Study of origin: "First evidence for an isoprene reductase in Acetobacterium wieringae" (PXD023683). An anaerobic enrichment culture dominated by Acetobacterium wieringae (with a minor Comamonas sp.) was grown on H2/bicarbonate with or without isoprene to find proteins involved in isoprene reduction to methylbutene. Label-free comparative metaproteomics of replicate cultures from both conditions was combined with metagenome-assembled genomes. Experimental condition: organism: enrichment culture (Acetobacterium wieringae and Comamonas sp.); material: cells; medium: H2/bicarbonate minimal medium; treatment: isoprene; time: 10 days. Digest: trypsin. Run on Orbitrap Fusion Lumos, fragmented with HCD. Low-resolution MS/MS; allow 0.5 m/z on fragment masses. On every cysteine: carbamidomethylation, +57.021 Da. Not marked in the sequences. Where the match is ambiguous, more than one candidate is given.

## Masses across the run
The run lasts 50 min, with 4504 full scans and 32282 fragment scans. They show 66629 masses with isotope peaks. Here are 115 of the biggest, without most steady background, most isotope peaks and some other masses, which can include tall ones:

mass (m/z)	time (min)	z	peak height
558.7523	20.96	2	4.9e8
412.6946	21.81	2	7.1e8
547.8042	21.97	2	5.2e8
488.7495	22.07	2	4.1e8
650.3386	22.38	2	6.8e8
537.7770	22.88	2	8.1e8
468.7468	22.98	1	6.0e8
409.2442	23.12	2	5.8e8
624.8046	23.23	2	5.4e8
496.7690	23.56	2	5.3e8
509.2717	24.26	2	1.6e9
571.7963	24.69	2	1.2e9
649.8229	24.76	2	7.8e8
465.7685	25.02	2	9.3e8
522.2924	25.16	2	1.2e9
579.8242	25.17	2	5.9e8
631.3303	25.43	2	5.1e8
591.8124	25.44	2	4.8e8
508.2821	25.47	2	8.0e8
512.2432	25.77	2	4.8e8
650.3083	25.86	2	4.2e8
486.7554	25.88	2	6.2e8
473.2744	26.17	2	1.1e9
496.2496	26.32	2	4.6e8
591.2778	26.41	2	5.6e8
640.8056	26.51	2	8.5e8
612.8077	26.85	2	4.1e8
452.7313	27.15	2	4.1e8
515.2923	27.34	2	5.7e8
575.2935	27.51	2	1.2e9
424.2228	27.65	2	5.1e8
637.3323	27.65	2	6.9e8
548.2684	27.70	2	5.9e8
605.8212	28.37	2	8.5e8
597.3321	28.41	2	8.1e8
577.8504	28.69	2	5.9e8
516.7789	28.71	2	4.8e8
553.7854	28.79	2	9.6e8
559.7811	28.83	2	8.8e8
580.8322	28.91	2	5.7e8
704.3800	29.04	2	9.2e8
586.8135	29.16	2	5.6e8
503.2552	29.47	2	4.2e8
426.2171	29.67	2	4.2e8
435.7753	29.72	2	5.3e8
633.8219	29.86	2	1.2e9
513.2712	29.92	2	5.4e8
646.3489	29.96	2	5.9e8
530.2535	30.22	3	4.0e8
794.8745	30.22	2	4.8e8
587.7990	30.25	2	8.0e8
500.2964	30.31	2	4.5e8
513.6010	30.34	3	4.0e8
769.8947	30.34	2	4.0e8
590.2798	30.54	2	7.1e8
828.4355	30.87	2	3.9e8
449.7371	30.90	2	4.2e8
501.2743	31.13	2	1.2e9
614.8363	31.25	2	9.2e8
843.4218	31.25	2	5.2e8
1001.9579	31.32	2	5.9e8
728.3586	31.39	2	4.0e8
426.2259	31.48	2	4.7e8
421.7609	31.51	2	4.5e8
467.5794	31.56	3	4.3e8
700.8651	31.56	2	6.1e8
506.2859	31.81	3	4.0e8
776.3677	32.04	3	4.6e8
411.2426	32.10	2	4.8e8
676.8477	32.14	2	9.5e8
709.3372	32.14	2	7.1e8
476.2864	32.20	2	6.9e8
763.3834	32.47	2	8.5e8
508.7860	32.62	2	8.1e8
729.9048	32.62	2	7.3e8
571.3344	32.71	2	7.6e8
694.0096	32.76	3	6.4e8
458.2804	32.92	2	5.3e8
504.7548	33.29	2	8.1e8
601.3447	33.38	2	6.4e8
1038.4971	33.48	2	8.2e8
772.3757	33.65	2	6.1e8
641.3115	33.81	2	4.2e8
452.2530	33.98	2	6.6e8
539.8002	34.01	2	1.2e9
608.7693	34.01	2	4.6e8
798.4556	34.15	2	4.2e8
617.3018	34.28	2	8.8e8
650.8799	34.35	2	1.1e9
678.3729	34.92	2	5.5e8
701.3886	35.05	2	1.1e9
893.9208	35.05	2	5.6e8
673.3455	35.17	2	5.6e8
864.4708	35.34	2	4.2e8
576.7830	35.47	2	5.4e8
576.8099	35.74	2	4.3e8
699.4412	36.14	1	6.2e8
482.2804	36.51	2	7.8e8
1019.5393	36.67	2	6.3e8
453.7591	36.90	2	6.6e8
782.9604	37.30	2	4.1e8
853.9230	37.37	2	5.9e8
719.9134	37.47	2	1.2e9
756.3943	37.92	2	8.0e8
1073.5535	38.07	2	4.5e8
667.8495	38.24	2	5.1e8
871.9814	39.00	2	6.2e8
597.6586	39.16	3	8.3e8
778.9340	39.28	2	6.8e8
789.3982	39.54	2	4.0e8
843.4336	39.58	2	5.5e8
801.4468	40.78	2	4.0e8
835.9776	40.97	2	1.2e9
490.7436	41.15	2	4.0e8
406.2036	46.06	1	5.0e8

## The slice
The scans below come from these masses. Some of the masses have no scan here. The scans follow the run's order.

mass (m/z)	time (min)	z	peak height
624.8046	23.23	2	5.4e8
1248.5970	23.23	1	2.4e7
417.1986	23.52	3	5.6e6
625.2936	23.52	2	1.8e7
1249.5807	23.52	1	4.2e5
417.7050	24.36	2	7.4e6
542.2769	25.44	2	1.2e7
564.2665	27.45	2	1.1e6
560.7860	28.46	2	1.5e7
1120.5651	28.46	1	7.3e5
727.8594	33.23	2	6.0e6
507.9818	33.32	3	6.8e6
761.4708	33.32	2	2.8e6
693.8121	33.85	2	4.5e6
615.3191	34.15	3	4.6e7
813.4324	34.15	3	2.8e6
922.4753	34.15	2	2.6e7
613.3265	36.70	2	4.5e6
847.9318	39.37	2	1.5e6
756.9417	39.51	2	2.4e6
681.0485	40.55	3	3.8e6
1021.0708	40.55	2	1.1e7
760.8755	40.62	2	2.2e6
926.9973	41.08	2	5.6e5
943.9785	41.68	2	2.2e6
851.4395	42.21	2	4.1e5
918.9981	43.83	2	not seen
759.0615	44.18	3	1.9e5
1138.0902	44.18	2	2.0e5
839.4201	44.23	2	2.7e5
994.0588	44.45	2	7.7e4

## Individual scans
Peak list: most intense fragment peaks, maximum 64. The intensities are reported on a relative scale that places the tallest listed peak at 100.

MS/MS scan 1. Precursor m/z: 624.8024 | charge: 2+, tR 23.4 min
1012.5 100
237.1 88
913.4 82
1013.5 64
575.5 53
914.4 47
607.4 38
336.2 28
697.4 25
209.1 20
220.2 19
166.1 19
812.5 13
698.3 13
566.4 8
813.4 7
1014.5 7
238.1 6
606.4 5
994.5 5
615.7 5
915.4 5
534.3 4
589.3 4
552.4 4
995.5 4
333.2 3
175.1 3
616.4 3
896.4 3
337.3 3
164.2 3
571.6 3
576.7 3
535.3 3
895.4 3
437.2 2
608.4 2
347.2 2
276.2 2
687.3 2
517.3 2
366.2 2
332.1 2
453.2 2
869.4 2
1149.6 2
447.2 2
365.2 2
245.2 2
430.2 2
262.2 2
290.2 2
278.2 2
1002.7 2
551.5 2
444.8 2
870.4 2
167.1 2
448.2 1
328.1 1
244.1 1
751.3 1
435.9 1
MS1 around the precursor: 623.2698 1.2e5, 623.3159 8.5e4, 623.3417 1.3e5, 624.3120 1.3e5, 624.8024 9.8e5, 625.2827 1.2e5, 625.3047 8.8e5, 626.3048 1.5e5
Ranking: {"VHVTDYSNASR": "firm, 99%"}
Matched peaks:
| m/z | ion |
|---|---|
| 175.1 | y1 |
| 209.1 | a2 |
| 220.2 | b2-NH3 |
| 237.1 | b2 |
| 333.2 | y3 |
| 336.2 | b3 |
| 437.2 | b4 |
| 447.2 | y4 |
| 517.3 | y5-NH3 |
| 552.4 | b5 |
| 566.4 | y10-H2O++ |
| 575.5 | y10++ |
| 615.7 | precursor-H2O++ |
| 687.3 | a6 |
| 697.4 | y6 |
| 698.3 | y6 isotope |
| 812.5 | y7 |
| 813.4 | y7 isotope |
| 895.4 | y8-H2O |
| 896.4 | y8-NH3 |
| 913.4 | y8 |
| 914.4 | y8 isotope |
| 994.5 | y9-H2O |
| 1012.5 | y9 |
| 1013.5 | y9 isotope |

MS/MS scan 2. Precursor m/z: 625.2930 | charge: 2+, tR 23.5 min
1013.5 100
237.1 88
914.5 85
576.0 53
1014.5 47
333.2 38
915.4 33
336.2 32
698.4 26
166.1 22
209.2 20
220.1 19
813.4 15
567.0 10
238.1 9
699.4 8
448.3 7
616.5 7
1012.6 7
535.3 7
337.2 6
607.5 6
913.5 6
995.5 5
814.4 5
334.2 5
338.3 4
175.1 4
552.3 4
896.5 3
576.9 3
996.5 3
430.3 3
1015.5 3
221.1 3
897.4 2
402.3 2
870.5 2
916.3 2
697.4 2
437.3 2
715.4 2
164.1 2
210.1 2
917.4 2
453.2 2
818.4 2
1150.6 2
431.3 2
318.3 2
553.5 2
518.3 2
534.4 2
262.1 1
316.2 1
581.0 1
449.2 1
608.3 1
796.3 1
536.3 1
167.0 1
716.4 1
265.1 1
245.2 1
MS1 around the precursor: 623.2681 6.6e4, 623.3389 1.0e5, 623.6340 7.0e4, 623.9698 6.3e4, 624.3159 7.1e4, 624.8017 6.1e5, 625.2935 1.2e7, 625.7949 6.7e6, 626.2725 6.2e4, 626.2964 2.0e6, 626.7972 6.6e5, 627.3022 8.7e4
Relative to scan 1, the neutral mass is about 0.98 Da heavier. Shared peaks include scan 1's b2, b3, b4, b5, y1, y3 and y10++.
Ranking: {"VHVTDYSN[Deamidated]ASR": "firm, 99%"}
Matched peaks:
| m/z | ion |
|---|---|
| 175.1 | y1 |
| 209.2 | a2 |
| 220.1 | b2-NH3 |
| 237.1 | b2 |
| 333.2 | y3 |
| 336.2 | b3 |
| 430.3 | y4-H2O |
| 437.3 | b4 |
| 448.3 | y4 |
| 449.2 | y4 isotope |
| 534.4 | b5-H2O |
| 535.3 | y5 |
| 536.3 | y5 isotope |
| 552.3 | b5 |
| 553.5 | b5 isotope |
| 567.0 | y10-H2O++ |
| 576.0 | y10++ |
| 616.5 | precursor-H2O++ |
| 697.4 | b6-H2O |
| 698.4 | y6 |
| 699.4 | y6 isotope |
| 715.4 | b6 |
| 716.4 | b6 isotope |
| 813.4 | y7 |
| 814.4 | y7 isotope |
| 896.5 | y8-H2O |
| 914.5 | y8 |
| 915.4 | y8 isotope |
| 995.5 | y9-H2O |
| 1013.5 | y9 |
| 1014.5 | y9 isotope |

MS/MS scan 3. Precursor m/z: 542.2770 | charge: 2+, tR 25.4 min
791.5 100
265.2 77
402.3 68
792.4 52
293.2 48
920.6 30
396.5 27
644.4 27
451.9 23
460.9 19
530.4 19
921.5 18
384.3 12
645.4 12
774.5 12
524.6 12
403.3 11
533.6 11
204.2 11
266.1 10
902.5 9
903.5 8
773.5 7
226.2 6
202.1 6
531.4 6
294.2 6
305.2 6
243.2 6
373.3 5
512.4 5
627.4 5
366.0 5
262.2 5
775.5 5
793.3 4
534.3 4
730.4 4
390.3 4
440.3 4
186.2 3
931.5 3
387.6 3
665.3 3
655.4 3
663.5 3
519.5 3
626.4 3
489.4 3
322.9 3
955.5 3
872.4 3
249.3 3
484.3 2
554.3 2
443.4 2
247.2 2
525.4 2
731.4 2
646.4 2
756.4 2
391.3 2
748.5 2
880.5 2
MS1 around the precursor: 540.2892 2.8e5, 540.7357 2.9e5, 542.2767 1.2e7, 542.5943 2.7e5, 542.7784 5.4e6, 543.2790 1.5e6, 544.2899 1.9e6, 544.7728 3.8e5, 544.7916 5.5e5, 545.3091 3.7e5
Ranking: {"YEFLENLR": "firm, 99%"}
Matched peaks:
| m/z | ion |
|---|---|
| 265.2 | a2 |
| 293.2 | b2 |
| 384.3 | y3-H2O |
| 396.5 | y6++ |
| 402.3 | y3 |
| 403.3 | y3 isotope |
| 440.3 | b3 |
| 451.9 | y7-H2O++ |
| 460.9 | y7++ |
| 533.6 | precursor-H2O++ |
| 626.4 | y5-H2O |
| 627.4 | y5-NH3 |
| 644.4 | y5 |
| 645.4 | y5 isotope |
| 773.5 | y6-H2O |
| 774.5 | y6-NH3 |
| 775.5 | y6-NH3 isotope |
| 791.5 | y6 |
| 792.4 | y6 isotope |
| 902.5 | y7-H2O |
| 920.6 | y7 |
| 921.5 | y7 isotope |

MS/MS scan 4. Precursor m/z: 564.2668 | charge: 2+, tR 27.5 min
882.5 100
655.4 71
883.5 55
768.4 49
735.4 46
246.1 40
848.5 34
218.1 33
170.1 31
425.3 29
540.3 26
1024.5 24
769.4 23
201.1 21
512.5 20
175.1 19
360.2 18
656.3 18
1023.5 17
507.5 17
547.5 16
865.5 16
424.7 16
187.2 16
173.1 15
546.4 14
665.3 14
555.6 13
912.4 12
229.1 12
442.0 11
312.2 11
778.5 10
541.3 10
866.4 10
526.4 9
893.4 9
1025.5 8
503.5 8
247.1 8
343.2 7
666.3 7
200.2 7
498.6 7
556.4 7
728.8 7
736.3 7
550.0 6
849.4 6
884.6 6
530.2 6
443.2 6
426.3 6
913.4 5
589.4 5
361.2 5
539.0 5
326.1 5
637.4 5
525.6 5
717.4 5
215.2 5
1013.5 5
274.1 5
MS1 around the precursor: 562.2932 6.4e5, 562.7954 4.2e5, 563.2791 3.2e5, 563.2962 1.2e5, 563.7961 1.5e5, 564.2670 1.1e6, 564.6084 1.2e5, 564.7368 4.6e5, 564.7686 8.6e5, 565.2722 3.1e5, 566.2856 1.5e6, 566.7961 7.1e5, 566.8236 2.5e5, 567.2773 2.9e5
Ranking: {"NMNIDDLHR": "firm, 99%"}
Matched peaks:
| m/z | ion |
|---|---|
| 175.1 | y1 |
| 218.1 | a2 |
| 229.1 | b2-NH3 |
| 246.1 | b2 |
| 312.2 | y2 |
| 343.2 | b3-NH3 |
| 360.2 | b3 |
| 361.2 | b3 isotope |
| 425.3 | y3 |
| 426.3 | y3 isotope |
| 442.0 | y7++ |
| 507.5 | y8++ |
| 540.3 | y4 |
| 541.3 | y4 isotope |
| 555.6 | precursor-H2O++ |
| 637.4 | y5-H2O |
| 655.4 | y5 |
| 656.3 | y5 isotope |
| 768.4 | y6 |
| 769.4 | y6 isotope |
| 865.5 | y7-NH3 |
| 866.4 | y7-NH3 isotope |
| 882.5 | y7 |
| 883.5 | y7 isotope |
| 1013.5 | y8 |

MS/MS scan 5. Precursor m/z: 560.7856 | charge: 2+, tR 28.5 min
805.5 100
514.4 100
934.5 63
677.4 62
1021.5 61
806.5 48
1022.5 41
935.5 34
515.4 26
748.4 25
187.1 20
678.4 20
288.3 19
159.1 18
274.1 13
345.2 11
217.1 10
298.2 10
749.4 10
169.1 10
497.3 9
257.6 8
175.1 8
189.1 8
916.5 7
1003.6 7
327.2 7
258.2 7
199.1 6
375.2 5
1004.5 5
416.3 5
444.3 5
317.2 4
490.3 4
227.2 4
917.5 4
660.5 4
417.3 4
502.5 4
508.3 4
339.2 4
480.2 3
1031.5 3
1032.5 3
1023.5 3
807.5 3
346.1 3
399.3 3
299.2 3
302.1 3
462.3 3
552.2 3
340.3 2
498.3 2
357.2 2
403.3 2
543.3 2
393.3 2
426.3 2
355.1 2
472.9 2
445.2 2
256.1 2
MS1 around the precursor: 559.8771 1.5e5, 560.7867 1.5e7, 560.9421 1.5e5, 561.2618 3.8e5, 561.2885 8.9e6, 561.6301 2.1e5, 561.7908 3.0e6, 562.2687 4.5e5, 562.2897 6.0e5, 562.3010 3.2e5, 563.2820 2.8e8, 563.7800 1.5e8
Ranking: {"VSEGAYPELR": "firm, 99%"}
Matched peaks:
| m/z | ion |
|---|---|
| 159.1 | a2 |
| 169.1 | b2-H2O |
| 175.1 | y1 |
| 187.1 | b2 |
| 288.3 | y2 |
| 298.2 | b3-H2O |
| 339.2 | y5++ |
| 345.2 | a4 |
| 355.1 | b4-H2O |
| 399.3 | y3-H2O |
| 403.3 | y7++ |
| 416.3 | a5 |
| 417.3 | y3 |
| 426.3 | b5-H2O |
| 444.3 | b5 |
| 497.3 | y4-NH3 |
| 498.3 | y4-NH3 isotope |
| 514.4 | y4 |
| 515.4 | y4 isotope |
| 677.4 | y5 |
| 678.4 | y5 isotope |
| 748.4 | y6 |
| 749.4 | y6 isotope |
| 805.5 | y7 |
| 806.5 | y7 isotope |
| 916.5 | y8-H2O |
| 934.5 | y8 |
| 935.5 | y8 isotope |
| 1003.6 | y9-H2O |
| 1021.5 | y9 |
| 1022.5 | y9 isotope |

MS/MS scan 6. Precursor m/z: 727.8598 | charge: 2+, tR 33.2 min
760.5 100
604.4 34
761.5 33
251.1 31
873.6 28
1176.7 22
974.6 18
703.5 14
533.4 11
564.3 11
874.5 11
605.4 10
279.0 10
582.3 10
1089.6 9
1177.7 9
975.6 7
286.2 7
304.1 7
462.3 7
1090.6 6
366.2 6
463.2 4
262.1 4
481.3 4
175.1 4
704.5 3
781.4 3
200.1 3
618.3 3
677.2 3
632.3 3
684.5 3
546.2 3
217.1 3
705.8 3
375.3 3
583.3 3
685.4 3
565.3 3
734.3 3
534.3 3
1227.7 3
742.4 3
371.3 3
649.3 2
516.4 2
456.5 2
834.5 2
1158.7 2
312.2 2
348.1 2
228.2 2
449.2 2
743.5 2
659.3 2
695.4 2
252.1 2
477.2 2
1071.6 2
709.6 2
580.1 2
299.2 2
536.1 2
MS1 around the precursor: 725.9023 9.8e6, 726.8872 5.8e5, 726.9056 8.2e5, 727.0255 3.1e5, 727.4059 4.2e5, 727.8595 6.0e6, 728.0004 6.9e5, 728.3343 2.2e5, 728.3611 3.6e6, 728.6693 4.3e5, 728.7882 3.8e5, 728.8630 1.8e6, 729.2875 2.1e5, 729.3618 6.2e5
Ranking: {"DYSDTIGVAASISR": "firm, 99%"}
Matched peaks:
| m/z | ion |
|---|---|
| 175.1 | y1 |
| 251.1 | a2 |
| 279.0 | b2 |
| 348.1 | b3-H2O |
| 366.2 | b3 |
| 375.3 | y3 |
| 462.3 | y4 |
| 481.3 | b4 |
| 516.4 | y5-NH3 |
| 533.4 | y5 |
| 534.3 | y5 isotope |
| 564.3 | b5-H2O |
| 582.3 | b5 |
| 583.3 | b5 isotope |
| 604.4 | y6 |
| 605.4 | y6 isotope |
| 677.2 | b6-H2O |
| 695.4 | b6 |
| 703.5 | y7 |
| 704.5 | y7 isotope |
| 734.3 | b7-H2O |
| 742.4 | y8-H2O |
| 760.5 | y8 |
| 761.5 | y8 isotope |
| 873.6 | y9 |
| 874.5 | y9 isotope |
| 974.6 | y10 |
| 1071.6 | y11-H2O |
| 1089.6 | y11 |
| 1090.6 | y11 isotope |
| 1158.7 | y12-H2O |
| 1176.7 | y12 |
| 1177.7 | y12 isotope |

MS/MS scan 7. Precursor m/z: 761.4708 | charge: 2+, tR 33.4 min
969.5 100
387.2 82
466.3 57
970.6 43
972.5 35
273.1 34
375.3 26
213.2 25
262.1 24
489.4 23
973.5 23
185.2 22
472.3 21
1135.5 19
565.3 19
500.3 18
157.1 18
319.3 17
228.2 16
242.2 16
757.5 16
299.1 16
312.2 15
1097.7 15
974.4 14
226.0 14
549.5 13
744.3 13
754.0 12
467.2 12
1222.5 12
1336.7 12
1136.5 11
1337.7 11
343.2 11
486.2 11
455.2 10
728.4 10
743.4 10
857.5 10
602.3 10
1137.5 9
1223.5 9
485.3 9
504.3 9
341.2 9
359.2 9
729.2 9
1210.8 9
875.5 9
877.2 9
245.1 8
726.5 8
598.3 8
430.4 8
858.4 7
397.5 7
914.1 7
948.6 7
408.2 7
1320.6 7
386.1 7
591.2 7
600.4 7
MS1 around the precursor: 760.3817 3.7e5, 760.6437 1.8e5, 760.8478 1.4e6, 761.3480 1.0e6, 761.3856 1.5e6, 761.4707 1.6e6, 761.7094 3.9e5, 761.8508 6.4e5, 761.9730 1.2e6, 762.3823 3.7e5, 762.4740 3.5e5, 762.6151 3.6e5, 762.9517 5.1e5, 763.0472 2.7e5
Ranking: {"VLVLKPDATLPVTR": "firm, 99%"}
Matched peaks:
| m/z | ion |
|---|---|
| 157.1 | y1-H2O |
| 185.2 | a2 |
| 213.2 | b2 |
| 312.2 | b3 |
| 375.3 | y3 |
| 397.5 | a4 |
| 408.2 | b4-NH3 |
| 455.2 | y4-NH3 |
| 472.3 | y4 |
| 485.3 | y9++ |
| 549.5 | y10++ |
| 757.5 | y7 |
| 969.5 | y9 |
| 970.6 | y9 isotope |
| 1097.7 | y10 |
| 1210.8 | y11 |

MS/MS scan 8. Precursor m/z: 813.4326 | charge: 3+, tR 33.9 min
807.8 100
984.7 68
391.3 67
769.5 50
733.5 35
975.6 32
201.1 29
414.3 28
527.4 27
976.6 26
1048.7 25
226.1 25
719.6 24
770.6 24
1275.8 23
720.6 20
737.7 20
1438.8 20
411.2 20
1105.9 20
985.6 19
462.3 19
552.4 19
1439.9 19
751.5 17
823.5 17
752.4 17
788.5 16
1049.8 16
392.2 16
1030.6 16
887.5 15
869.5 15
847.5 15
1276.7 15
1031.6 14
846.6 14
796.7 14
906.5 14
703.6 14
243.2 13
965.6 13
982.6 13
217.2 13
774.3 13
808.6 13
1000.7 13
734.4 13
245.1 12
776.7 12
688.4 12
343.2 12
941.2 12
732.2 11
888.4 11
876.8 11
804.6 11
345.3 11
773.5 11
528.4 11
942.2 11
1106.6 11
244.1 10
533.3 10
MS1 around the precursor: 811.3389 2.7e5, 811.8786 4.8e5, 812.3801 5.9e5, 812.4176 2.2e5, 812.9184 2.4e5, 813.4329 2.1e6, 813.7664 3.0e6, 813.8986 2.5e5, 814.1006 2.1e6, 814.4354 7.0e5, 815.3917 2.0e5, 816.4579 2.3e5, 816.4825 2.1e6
Ranking: {"EVNKSETVIYGDKEISLAAPFK": "firm, 99%"}
Matched peaks:
| m/z | ion |
|---|---|
| 201.1 | a2 |
| 343.2 | b3 |
| 391.3 | y3 |
| 392.2 | y3 isotope |
| 462.3 | y4 |
| 533.3 | y5 |
| 552.4 | y10++ |
| 733.5 | y7 |
| 734.4 | y7 isotope |
| 737.7 | y20+++ |
| 776.7 | y14++ |
| 788.5 | b7 |
| 807.8 | precursor-H2O+++ |
| 846.6 | y8 |
| 869.5 | b8-H2O |
| 876.8 | y16++ |
| 887.5 | b8 |
| 941.2 | y17++ |
| 975.6 | y9 |
| 982.6 | b9-H2O |
| 984.7 | y18++ |
| 1000.7 | b9 |
| 1048.7 | y19++ |
| 1105.9 | y20++ |
| 1275.8 | y12 |
| 1276.7 | y12 isotope |
| 1438.8 | y13 |
| 1439.9 | y13 isotope |

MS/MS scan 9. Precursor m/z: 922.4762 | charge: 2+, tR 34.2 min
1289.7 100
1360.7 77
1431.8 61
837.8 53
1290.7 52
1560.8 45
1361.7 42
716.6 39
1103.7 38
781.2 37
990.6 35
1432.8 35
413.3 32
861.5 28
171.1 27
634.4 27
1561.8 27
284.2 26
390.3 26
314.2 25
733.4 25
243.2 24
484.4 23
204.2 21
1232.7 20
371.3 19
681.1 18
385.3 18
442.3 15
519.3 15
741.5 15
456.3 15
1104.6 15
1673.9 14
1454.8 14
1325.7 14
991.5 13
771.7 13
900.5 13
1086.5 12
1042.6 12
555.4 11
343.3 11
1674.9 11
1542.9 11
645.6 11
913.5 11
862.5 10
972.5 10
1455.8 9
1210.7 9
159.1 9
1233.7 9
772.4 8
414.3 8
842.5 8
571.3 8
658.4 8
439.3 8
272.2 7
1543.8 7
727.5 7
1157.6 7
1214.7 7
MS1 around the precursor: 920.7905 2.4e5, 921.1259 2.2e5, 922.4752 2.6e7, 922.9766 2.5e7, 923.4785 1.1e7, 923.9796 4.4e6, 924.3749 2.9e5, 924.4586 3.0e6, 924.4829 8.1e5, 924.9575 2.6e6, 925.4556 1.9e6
Ranking: {"AVIEAAGEIEKVDEWGK": "firm, 99%"}
Matched peaks:
| m/z | ion |
|---|---|
| 159.1 | imm W |
| 171.1 | b2 |
| 204.2 | y2 |
| 284.2 | b3 |
| 385.3 | a4 |
| 390.3 | y3 |
| 413.3 | b4 |
| 414.3 | b4 isotope |
| 456.3 | a5 |
| 484.4 | b5 |
| 519.3 | y4 |
| 555.4 | b6 |
| 634.4 | y5 |
| 645.6 | y11++ |
| 681.1 | y12++ |
| 716.6 | y13++ |
| 733.4 | y6 |
| 741.5 | b8 |
| 781.2 | y14++ |
| 837.8 | y15++ |
| 861.5 | y7 |
| 862.5 | y7 isotope |
| 913.5 | precursor-H2O++ |
| 972.5 | y8-H2O |
| 990.6 | y8 |
| 991.5 | y8 isotope |
| 1086.5 | y9-NH3 |
| 1103.7 | y9 |
| 1104.6 | y9 isotope |
| 1210.7 | b12 |
| 1214.7 | y10-H2O |
| 1232.7 | y10 |
| 1233.7 | y10 isotope |
| 1289.7 | y11 |
| 1290.7 | y11 isotope |
| 1325.7 | b13 |
| 1360.7 | y12 |
| 1361.7 | y12 isotope |
| 1431.8 | y13 |
| 1432.8 | y13 isotope |
| 1454.8 | b14 |
| 1455.8 | b14 isotope |
| 1542.9 | y14-H2O |
| 1560.8 | y14 |
| 1561.8 | y14 isotope |
| 1673.9 | y15 |
| 1674.9 | y15 isotope |

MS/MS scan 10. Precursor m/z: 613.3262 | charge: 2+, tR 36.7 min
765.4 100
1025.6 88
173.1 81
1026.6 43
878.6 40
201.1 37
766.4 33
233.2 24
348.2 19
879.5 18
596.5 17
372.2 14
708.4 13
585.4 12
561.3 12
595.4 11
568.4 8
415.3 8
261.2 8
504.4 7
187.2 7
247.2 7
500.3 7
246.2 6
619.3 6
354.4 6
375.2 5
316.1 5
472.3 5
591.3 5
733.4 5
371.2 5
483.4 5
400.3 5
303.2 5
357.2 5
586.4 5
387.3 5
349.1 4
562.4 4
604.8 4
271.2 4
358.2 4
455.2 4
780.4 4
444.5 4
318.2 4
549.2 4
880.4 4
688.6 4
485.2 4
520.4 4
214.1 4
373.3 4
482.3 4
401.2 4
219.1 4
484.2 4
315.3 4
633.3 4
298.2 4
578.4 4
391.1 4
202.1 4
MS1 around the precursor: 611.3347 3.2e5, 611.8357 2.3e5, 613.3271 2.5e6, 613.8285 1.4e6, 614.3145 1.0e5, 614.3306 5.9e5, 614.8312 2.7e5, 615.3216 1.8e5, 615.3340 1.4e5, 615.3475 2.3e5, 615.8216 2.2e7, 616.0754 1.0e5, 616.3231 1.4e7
Ranking: {"TVFLGFGEEVK": "firm, 99%"}
Matched peaks:
| m/z | ion |
|---|---|
| 173.1 | a2 |
| 201.1 | b2 |
| 246.2 | y2 |
| 348.2 | b3 |
| 357.2 | y3-H2O |
| 375.2 | y3 |
| 500.3 | b5-H2O |
| 504.4 | y4 |
| 561.3 | y5 |
| 562.4 | y5 isotope |
| 708.4 | y6 |
| 765.4 | y7 |
| 766.4 | y7 isotope |
| 878.6 | y8 |
| 879.5 | y8 isotope |
| 1025.6 | y9 |
| 1026.6 | y9 isotope |

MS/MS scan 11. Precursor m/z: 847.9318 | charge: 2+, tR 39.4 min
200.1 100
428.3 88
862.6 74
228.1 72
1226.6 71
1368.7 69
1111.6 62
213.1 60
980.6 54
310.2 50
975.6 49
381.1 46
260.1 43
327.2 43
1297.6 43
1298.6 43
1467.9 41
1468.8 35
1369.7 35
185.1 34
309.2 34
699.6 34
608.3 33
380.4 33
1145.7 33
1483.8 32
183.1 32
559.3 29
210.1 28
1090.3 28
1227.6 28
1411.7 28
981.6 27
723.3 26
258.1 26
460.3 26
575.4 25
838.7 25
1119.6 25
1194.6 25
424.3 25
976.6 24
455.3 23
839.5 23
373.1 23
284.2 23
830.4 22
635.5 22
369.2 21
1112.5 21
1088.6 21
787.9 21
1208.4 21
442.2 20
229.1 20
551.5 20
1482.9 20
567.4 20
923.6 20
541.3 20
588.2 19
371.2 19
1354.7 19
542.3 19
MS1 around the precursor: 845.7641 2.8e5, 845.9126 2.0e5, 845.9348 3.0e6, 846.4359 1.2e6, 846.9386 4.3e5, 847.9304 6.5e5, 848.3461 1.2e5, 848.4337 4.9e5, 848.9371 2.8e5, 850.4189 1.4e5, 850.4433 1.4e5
Ranking: {"QVVAADMGSNFAMILK": "firm, 99%"}
Matched peaks:
| m/z | ion |
|---|---|
| 200.1 | a2 |
| 210.1 | b2-H2O |
| 228.1 | b2 |
| 260.1 | y2 |
| 309.2 | b3-H2O |
| 310.2 | b3-NH3 |
| 327.2 | b3 |
| 373.1 | y3 |
| 567.4 | b6-NH3 |
| 575.4 | y5 |
| 838.7 | precursor-H2O++ |
| 923.6 | y8 |
| 980.6 | y9 |
| 981.6 | y9 isotope |
| 1111.6 | y10 |
| 1112.5 | y10 isotope |
| 1226.6 | y11 |
| 1227.6 | y11 isotope |
| 1297.6 | y12 |
| 1298.6 | y12 isotope |
| 1368.7 | y13 |
| 1369.7 | y13 isotope |
| 1467.9 | y14 |
| 1468.8 | y14 isotope |

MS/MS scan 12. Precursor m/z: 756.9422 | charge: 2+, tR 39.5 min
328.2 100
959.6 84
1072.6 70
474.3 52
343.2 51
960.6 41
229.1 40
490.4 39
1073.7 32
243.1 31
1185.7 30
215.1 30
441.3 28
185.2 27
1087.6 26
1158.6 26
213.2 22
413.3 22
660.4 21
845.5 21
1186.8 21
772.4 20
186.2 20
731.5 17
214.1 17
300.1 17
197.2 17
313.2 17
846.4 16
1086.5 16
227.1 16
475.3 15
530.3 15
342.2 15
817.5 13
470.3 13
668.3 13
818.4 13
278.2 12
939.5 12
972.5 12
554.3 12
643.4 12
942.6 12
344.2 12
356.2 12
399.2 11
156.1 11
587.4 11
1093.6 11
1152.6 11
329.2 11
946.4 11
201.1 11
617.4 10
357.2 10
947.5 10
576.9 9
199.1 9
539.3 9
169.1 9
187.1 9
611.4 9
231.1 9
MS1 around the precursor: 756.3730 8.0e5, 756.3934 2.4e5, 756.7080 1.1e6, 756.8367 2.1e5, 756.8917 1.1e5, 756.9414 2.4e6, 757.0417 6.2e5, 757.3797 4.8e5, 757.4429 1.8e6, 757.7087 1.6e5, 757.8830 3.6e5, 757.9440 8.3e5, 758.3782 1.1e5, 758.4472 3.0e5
Ranking: {"IDVLINNAGIFPVK": "firm, 99%"}
Matched peaks:
| m/z | ion |
|---|---|
| 201.1 | a2 |
| 229.1 | b2 |
| 328.2 | b3 |
| 343.2 | y3 |
| 413.3 | a4 |
| 441.3 | b4 |
| 490.4 | y4 |
| 554.3 | b5 |
| 660.4 | y6 |
| 668.3 | b6 |
| 731.5 | y7 |
| 845.5 | y8 |
| 959.6 | y9 |
| 960.6 | y9 isotope |
| 1072.6 | y10 |
| 1073.7 | y10 isotope |
| 1152.6 | b11-H2O |
| 1185.7 | y11 |
| 1186.8 | y11 isotope |

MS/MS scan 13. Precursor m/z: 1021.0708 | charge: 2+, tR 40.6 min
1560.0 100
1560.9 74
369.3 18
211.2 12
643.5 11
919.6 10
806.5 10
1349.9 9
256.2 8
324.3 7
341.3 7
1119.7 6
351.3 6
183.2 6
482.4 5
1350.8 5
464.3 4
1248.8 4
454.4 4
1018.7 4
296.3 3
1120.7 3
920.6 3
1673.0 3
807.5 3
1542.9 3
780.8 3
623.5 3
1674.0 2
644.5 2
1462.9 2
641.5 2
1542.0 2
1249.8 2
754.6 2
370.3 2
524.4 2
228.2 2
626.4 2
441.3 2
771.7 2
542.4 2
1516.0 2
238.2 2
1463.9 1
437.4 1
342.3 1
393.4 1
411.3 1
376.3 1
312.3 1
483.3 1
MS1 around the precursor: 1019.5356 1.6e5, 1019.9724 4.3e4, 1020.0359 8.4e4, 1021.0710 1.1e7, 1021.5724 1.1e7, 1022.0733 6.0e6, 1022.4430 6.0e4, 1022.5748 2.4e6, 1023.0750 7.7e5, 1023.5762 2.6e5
Ranking: {"SAPLIPITETVIYPGISNR": "firm, 99%"}
Matched peaks:
| m/z | ion |
|---|---|
| 228.2 | a3 |
| 238.2 | b3-H2O |
| 256.2 | b3 |
| 341.3 | a4 |
| 351.3 | b4-H2O |
| 369.3 | b4 |
| 370.3 | b4 isotope |
| 376.3 | y3 |
| 454.4 | a5 |
| 464.3 | b5-H2O |
| 482.4 | b5 |
| 483.3 | b5 isotope |
| 626.4 | y6-NH3 |
| 643.5 | y6 |
| 644.5 | y6 isotope |
| 780.8 | y14++ |
| 806.5 | y7 |
| 807.5 | y7 isotope |
| 919.6 | y8 |
| 920.6 | y8 isotope |
| 1018.7 | y9 |
| 1119.7 | y10 |
| 1120.7 | y10 isotope |
| 1248.8 | y11 |
| 1249.8 | y11 isotope |
| 1349.9 | y12 |
| 1350.8 | y12 isotope |
| 1462.9 | y13 |
| 1463.9 | y13 isotope |
| 1542.0 | y14-H2O |
| 1542.9 | y14-NH3 |
| 1560.0 | y14 |
| 1560.9 | y14 isotope |
| 1673.0 | y15 |
| 1674.0 | y15 isotope |

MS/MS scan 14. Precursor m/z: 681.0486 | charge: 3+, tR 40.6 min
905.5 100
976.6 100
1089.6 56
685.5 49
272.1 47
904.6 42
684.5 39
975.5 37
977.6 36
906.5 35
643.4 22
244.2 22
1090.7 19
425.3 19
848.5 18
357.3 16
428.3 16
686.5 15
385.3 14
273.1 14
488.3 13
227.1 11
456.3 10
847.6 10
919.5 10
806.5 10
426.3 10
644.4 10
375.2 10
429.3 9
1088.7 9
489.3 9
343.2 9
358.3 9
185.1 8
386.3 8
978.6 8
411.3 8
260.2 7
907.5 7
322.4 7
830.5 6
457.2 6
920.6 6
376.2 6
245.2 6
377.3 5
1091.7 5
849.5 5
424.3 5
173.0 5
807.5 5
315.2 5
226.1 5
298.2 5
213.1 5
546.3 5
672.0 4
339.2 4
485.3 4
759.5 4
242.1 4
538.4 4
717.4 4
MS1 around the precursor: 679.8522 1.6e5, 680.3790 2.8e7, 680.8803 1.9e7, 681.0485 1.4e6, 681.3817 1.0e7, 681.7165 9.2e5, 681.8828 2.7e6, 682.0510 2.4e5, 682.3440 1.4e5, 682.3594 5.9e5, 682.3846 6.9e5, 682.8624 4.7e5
The same neutral mass as scan 13, in a different charge state and at about the same time. Shared peaks include that scan's y6, y7 and y8.
Ranking: {"SAPLIPITETVIYPGISNR": "good, 90%"}
Matched peaks:
| m/z | ion |
|---|---|
| 185.1 | b4++ |
| 272.1 | y2-NH3 |
| 322.4 | y6++ |
| 546.3 | y5 |
| 643.4 | y6 |
| 644.4 | y6 isotope |
| 806.5 | y7 |
| 807.5 | y7 isotope |
| 919.5 | y8 |
| 920.6 | y8 isotope |

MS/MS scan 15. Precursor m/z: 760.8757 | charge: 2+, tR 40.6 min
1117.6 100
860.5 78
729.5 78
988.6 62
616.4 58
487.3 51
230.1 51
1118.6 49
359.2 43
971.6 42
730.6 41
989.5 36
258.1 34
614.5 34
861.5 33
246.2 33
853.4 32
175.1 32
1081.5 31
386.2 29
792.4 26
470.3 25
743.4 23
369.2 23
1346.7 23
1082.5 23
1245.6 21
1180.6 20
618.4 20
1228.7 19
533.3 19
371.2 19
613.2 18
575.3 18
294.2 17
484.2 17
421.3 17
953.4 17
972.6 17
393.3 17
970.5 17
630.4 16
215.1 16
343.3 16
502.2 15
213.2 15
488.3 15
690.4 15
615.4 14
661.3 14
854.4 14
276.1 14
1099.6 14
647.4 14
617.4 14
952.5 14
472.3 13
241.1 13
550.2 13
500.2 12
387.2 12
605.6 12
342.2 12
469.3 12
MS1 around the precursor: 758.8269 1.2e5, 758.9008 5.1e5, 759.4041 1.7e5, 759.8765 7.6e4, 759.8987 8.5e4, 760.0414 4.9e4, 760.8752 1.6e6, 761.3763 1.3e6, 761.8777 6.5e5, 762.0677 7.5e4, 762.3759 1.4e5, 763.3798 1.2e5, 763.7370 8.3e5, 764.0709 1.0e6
Ranking: {"[Carbamyl]-MTQEQMLEQIVK": "good, 90%"}
Matched peaks:
| m/z | ion |
|---|---|
| 175.1 | b1 |
| 246.2 | y2 |
| 258.1 | b2-H2O |
| 276.1 | b2 |
| 342.2 | y3-NH3 |
| 359.2 | y3 |
| 386.2 | b3-H2O |
| 469.3 | y4-H2O |
| 470.3 | y4-NH3 |
| 487.3 | y4 |
| 488.3 | y4 isotope |
| 533.3 | b4 |
| 616.4 | y5 |
| 617.4 | y5 isotope |
| 661.3 | b5 |
| 729.5 | y6 |
| 730.6 | y6 isotope |
| 792.4 | b6 |
| 860.5 | y7 |
| 861.5 | y7 isotope |
| 970.5 | y8-H2O |
| 988.6 | y8 |
| 989.5 | y8 isotope |
| 1099.6 | y9-H2O |
| 1117.6 | y9 |
| 1118.6 | y9 isotope |
| 1228.7 | y10-NH3 |
| 1245.6 | y10 |
| 1346.7 | y11 |

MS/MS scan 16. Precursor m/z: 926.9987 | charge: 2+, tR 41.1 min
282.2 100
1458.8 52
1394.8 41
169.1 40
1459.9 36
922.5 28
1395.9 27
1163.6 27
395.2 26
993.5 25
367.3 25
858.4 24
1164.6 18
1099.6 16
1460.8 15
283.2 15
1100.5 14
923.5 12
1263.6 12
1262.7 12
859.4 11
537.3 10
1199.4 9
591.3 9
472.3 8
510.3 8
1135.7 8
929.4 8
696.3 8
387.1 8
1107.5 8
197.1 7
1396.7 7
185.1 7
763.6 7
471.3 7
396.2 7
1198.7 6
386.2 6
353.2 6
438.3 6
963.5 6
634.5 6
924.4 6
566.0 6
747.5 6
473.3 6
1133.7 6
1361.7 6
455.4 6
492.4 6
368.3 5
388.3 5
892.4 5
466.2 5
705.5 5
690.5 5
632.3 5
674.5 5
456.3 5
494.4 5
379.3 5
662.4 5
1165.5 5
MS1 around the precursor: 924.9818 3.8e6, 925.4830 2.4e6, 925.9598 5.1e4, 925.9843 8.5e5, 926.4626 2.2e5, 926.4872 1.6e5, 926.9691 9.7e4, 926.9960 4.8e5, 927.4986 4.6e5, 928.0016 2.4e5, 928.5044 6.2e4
Ranking: {"PALLPVVGIAPEWM[Oxidation]SEK": "good, 90%", "PALLPVVGIAPEW[Oxidation]MSEK": "speculative, 5%"}
Matched peaks, assuming the first:
| m/z | ion |
|---|---|
| 169.1 | b2 |
| 282.2 | b3 |
| 367.3 | a4 |
| 395.2 | b4 |
| 396.2 | b4 isotope |
| 492.4 | b5 |
| 510.3 | y4 |
| 591.3 | b6 |
| 690.5 | b7 |
| 696.3 | y5 |
| 747.5 | b8 |
| 922.5 | y7 |
| 923.5 | y7 isotope |
| 993.5 | y8 |
| 1163.6 | y10 |
| 1164.6 | y10 isotope |
| 1262.7 | y11 |
| 1361.7 | y12 |
| 1458.8 | y13 |
| 1459.9 | y13 isotope |

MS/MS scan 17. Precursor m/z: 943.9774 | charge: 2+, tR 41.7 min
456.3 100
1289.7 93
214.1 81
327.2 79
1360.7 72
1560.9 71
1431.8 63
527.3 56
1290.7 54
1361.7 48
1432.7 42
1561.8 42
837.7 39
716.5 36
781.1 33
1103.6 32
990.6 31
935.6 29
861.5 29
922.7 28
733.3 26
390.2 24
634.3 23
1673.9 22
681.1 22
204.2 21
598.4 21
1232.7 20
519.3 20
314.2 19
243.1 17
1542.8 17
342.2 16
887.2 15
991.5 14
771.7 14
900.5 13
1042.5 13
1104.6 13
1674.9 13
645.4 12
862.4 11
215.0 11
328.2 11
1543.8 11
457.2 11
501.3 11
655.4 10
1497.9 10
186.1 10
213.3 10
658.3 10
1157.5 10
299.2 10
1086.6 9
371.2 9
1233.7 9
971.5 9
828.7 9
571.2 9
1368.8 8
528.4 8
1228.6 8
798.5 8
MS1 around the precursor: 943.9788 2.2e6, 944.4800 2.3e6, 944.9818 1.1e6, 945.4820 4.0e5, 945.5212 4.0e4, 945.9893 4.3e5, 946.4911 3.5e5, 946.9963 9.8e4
Against scan 9, the neutral mass is about 43.00 Da heavier. Recurring here: that scan's y12, y12++, y13, y13++, y14, y14++, y15 and y15++. Moved by the same mass: that scan's b2 to 214.1, b3 to 327.2, b4 to 456.3, b5 to 527.3, b6 to 598.4.
Ranking: {"[Carbamyl]-AVIEAAGEIEKVDEWGK": "good, 90%"}
Matched peaks:
| m/z | ion |
|---|---|
| 186.1 | a2 or y2-H2O |
| 204.2 | y2 |
| 214.1 | b2 |
| 299.2 | a3 |
| 327.2 | b3 |
| 390.2 | y3 |
| 456.3 | b4 |
| 457.2 | b4 isotope |
| 501.3 | y4-H2O |
| 519.3 | y4 |
| 527.3 | b5 |
| 528.4 | b5 isotope |
| 598.4 | b6 |
| 634.3 | y5 |
| 645.4 | y11++ |
| 655.4 | b7 |
| 681.1 | y12++ |
| 716.5 | y13++ |
| 733.3 | y6 |
| 781.1 | y14++ |
| 837.7 | y15++ |
| 861.5 | y7 |
| 862.4 | y7 isotope |
| 887.2 | y16++ |
| 990.6 | y8 |
| 991.5 | y8 isotope |
| 1086.6 | y9-NH3 |
| 1103.6 | y9 |
| 1104.6 | y9 isotope |
| 1232.7 | y10 |
| 1233.7 | y10 isotope |
| 1289.7 | y11 |
| 1290.7 | y11 isotope |
| 1360.7 | y12 |
| 1361.7 | y12 isotope |
| 1368.8 | b13 |
| 1431.8 | y13 |
| 1432.7 | y13 isotope |
| 1497.9 | b14 |
| 1542.8 | y14-H2O |
| 1543.8 | y14-H2O isotope |
| 1560.9 | y14 |
| 1561.8 | y14 isotope |
| 1673.9 | y15 |
| 1674.9 | y15 isotope |

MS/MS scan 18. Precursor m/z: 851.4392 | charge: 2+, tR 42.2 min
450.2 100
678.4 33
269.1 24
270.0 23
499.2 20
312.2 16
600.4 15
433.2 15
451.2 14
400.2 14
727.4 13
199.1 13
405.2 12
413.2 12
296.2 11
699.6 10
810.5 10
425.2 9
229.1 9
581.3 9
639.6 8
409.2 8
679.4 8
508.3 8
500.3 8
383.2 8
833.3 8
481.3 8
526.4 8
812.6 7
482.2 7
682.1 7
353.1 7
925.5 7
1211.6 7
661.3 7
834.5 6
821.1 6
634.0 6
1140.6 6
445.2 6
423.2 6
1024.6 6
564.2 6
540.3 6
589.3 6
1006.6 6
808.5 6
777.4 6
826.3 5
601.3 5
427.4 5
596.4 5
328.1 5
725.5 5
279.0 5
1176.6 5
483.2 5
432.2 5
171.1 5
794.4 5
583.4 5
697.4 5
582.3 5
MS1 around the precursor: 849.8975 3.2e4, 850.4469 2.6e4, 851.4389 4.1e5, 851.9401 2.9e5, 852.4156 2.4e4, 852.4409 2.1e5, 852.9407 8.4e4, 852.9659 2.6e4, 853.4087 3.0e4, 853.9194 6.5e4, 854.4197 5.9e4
Ranking: {"VVILTPNGMVPMPGNY": "firm, 99%"}
Matched peaks:
| m/z | ion |
|---|---|
| 171.1 | a2 |
| 199.1 | b2 |
| 296.2 | y2 |
| 312.2 | b3 |
| 353.1 | y3 |
| 425.2 | b4 |
| 432.2 | y4-H2O |
| 433.2 | y4-NH3 |
| 450.2 | y4 |
| 451.2 | y4 isotope |
| 508.3 | b5-H2O |
| 526.4 | b5 |
| 564.2 | y5-NH3 |
| 581.3 | y5 |
| 661.3 | y6-NH3 |
| 678.4 | y6 |
| 679.4 | y6 isotope |
| 777.4 | y7 |
| 794.4 | b8 |
| 925.5 | b9 |
| 1006.6 | b10-H2O |
| 1024.6 | b10 |
| 1176.6 | y11 |

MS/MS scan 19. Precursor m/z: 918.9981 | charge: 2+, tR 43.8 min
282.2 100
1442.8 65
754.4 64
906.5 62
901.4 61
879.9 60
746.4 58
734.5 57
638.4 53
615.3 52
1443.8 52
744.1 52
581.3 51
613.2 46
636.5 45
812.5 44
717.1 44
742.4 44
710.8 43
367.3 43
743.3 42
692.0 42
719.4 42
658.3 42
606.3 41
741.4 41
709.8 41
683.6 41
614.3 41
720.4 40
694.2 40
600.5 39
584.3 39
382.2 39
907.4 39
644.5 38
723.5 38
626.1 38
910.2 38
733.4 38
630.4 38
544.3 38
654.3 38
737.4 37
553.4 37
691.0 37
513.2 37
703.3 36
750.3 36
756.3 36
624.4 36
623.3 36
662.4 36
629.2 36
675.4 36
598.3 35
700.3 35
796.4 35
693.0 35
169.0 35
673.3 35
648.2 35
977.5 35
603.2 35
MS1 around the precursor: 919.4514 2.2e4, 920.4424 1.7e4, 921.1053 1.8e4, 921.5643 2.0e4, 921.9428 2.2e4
Ranking: {"PALLPVVGIAPEWMSEK": "speculative, 35%"}
Matched peaks:
| m/z | ion |
|---|---|
| 169.0 | b2 |
| 282.2 | b3 |
| 906.5 | y7 |
| 907.4 | y7 isotope |
| 910.2 | precursor-H2O++ |
| 977.5 | y8 |
| 1442.8 | y13 |
| 1443.8 | y13 isotope |

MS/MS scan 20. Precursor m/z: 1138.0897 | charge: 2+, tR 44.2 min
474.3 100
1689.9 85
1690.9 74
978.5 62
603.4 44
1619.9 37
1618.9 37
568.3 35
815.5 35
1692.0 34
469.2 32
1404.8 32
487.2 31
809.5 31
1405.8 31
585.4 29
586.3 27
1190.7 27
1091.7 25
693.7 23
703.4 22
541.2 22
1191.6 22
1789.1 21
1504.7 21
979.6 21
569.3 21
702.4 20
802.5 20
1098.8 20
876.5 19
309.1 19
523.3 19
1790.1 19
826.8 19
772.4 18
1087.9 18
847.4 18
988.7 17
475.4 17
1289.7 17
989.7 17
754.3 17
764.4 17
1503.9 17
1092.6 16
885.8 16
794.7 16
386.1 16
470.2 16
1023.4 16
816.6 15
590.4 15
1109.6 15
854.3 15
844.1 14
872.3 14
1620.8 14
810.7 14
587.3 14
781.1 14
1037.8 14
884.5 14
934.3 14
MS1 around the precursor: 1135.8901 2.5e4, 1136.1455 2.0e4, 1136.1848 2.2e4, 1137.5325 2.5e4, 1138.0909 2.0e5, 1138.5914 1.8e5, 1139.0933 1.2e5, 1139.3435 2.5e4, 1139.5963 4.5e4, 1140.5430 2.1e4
Ranking: {"AAENTVADVDVVLYLVEPETK": "firm, 99%"}
Matched peaks:
| m/z | ion |
|---|---|
| 386.1 | b4 |
| 469.2 | b5-H2O |
| 474.3 | y4 |
| 475.4 | y4 isotope |
| 487.2 | b5 |
| 568.3 | b6-H2O |
| 585.4 | y5-H2O |
| 603.4 | y5 |
| 702.4 | y6 |
| 772.4 | b8 |
| 815.5 | y7 |
| 816.6 | y7 isotope |
| 854.3 | b9-NH3 |
| 978.5 | y8 |
| 979.6 | y8 isotope |
| 1091.7 | y9 |
| 1092.6 | y9 isotope |
| 1190.7 | y10 |
| 1191.6 | y10 isotope |
| 1289.7 | y11 |
| 1404.8 | y12 |
| 1405.8 | y12 isotope |
| 1503.9 | y13 |
| 1618.9 | y14 |
| 1619.9 | y14 isotope |
| 1689.9 | y15 |
| 1690.9 | y15 isotope |
| 1789.1 | y16 |
| 1790.1 | y16 isotope |

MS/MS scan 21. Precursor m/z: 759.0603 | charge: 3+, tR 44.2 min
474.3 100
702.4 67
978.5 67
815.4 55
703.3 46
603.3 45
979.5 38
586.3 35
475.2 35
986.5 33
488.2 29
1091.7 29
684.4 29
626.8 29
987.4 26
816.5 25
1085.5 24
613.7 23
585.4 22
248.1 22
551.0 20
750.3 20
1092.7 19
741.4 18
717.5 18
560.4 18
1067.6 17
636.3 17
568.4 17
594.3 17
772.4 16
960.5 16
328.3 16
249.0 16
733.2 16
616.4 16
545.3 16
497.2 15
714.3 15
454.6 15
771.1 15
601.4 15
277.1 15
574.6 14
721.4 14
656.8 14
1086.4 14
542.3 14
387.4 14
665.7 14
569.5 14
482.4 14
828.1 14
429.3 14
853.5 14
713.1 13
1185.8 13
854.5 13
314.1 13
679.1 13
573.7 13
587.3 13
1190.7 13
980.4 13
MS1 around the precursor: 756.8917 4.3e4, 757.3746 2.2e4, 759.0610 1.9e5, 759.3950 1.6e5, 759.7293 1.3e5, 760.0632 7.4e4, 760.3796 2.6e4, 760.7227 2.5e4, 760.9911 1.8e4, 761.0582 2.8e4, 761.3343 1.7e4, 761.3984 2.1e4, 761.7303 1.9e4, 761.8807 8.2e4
The same neutral mass as scan 20, at another charge and at about the same time. The peaks in common include scan 20's b8, y4, y5, y6, y7, y8, y9 and y10.
Ranking: {"AAENTVADVDVVLYLVEPETK": "firm, 99%"}
Matched peaks:
| m/z | ion |
|---|---|
| 248.1 | y2 |
| 474.3 | y4 |
| 475.2 | y4 isotope |
| 586.3 | b6 |
| 587.3 | b6 isotope |
| 603.3 | y5 |
| 684.4 | y6-H2O |
| 702.4 | y6 |
| 772.4 | b8 |
| 815.4 | y7 |
| 816.5 | y7 isotope |
| 828.1 | b16-H2O++ |
| 960.5 | y8-H2O |
| 978.5 | y8 |
| 979.5 | y8 isotope |
| 986.5 | b10 |
| 987.4 | b10 isotope |
| 1085.5 | b11 |
| 1086.4 | b11 isotope |
| 1091.7 | y9 |
| 1092.7 | y9 isotope |
| 1190.7 | y10 |

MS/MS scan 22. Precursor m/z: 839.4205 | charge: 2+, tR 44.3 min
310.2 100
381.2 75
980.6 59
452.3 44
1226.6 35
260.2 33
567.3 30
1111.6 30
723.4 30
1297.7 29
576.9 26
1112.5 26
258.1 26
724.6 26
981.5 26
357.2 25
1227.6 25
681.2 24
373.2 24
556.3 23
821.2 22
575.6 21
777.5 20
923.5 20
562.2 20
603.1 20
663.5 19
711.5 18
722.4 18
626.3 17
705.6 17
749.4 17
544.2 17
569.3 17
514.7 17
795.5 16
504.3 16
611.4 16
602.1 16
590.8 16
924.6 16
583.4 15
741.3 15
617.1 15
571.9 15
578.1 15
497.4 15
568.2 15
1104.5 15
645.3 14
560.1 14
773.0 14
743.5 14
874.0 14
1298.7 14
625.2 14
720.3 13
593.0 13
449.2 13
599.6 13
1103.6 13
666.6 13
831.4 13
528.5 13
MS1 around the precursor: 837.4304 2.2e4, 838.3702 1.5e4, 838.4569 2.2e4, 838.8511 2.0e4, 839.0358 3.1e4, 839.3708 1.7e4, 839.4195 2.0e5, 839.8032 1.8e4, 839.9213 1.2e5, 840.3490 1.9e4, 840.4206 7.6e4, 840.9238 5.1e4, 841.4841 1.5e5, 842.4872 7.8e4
Compared with scan 11, the neutral mass is about 17.02 Da lighter. Shared peaks include that scan's y2, y3, y8, y9, y10, y11 and y12. Moved by the same mass: that scan's b3 to 310.2.
Ranking: {"[Gln->pyro-Glu]-QVVAADMGSNFAMILK": "firm, 99%"}
Matched peaks:
| m/z | ion |
|---|---|
| 260.2 | y2 |
| 310.2 | b3 |
| 373.2 | y3 |
| 381.2 | b4 |
| 452.3 | b5 |
| 504.3 | y4 |
| 556.3 | y10++ |
| 567.3 | b6 |
| 568.2 | b6 isotope |
| 722.4 | y6 |
| 923.5 | y8 |
| 980.6 | y9 |
| 981.5 | y9 isotope |
| 1103.6 | b11 |
| 1111.6 | y10 |
| 1112.5 | y10 isotope |
| 1226.6 | y11 |
| 1227.6 | y11 isotope |
| 1297.7 | y12 |
| 1298.7 | y12 isotope |

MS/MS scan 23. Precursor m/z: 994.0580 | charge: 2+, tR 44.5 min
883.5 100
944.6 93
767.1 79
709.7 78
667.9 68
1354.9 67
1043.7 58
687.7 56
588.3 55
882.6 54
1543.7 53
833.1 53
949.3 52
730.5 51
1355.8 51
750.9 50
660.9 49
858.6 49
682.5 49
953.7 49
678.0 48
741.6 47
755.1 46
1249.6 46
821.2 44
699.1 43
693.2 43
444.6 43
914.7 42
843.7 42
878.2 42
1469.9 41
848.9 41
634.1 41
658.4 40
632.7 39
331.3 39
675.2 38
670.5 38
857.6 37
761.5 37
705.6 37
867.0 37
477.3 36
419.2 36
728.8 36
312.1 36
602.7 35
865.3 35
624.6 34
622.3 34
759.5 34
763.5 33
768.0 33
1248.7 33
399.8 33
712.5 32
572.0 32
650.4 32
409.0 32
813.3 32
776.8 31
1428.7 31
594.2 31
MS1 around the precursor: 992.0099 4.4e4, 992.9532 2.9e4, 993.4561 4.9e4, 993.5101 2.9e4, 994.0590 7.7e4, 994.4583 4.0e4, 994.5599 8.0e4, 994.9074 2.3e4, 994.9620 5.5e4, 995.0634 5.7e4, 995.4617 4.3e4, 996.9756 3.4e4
Ranking: {"GVFDVDPLTVGTVVGSVVVK": "firm, 99%"}
Matched peaks:
| m/z | ion |
|---|---|
| 419.2 | b4 |
| 444.6 | y4 |
| 588.3 | y6 |
| 678.0 | y14++ |
| 687.7 | y7 |
| 712.5 | b7-H2O |
| 730.5 | b7 |
| 843.7 | b8 |
| 944.6 | y10 or b9 |
| 1043.7 | y11 |
| 1354.9 | y14 |
| 1355.8 | y14 isotope |
| 1469.9 | y15 |

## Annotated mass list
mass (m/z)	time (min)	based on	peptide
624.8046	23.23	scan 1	VHVTDYSNASR
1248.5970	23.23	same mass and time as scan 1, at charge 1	VHVTDYSNASR
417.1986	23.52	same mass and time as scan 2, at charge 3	VHVTDYSN[Deamidated]ASR
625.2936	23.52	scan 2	VHVTDYSN[Deamidated]ASR
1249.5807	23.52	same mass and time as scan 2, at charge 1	VHVTDYSN[Deamidated]ASR
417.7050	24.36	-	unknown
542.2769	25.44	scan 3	YEFLENLR
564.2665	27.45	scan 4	NMNIDDLHR
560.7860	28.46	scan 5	VSEGAYPELR
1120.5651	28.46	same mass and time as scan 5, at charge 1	VSEGAYPELR
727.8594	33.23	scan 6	DYSDTIGVAASISR
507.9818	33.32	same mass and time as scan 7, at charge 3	VLVLKPDATLPVTR
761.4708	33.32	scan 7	VLVLKPDATLPVTR
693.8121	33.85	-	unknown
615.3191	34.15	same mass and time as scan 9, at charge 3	AVIEAAGEIEKVDEWGK
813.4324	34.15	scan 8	EVNKSETVIYGDKEISLAAPFK
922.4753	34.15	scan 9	AVIEAAGEIEKVDEWGK
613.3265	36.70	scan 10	TVFLGFGEEVK
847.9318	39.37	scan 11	QVVAADMGSNFAMILK
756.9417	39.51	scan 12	IDVLINNAGIFPVK
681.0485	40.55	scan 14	SAPLIPITETVIYPGISNR
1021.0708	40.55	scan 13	SAPLIPITETVIYPGISNR
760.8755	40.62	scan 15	[Carbamyl]-MTQEQMLEQIVK
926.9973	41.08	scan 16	PALLPVVGIAPEWM[Oxidation]SEK (site uncertain)
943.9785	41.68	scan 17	[Carbamyl]-AVIEAAGEIEKVDEWGK
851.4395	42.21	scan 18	VVILTPNGMVPMPGNY
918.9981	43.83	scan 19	PALLPVVGIAPEWMSEK (only a guess)
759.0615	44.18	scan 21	AAENTVADVDVVLYLVEPETK
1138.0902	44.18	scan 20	AAENTVADVDVVLYLVEPETK
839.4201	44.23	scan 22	[Gln->pyro-Glu]-QVVAADMGSNFAMILK
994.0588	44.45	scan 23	GVFDVDPLTVGTVVGSVVVK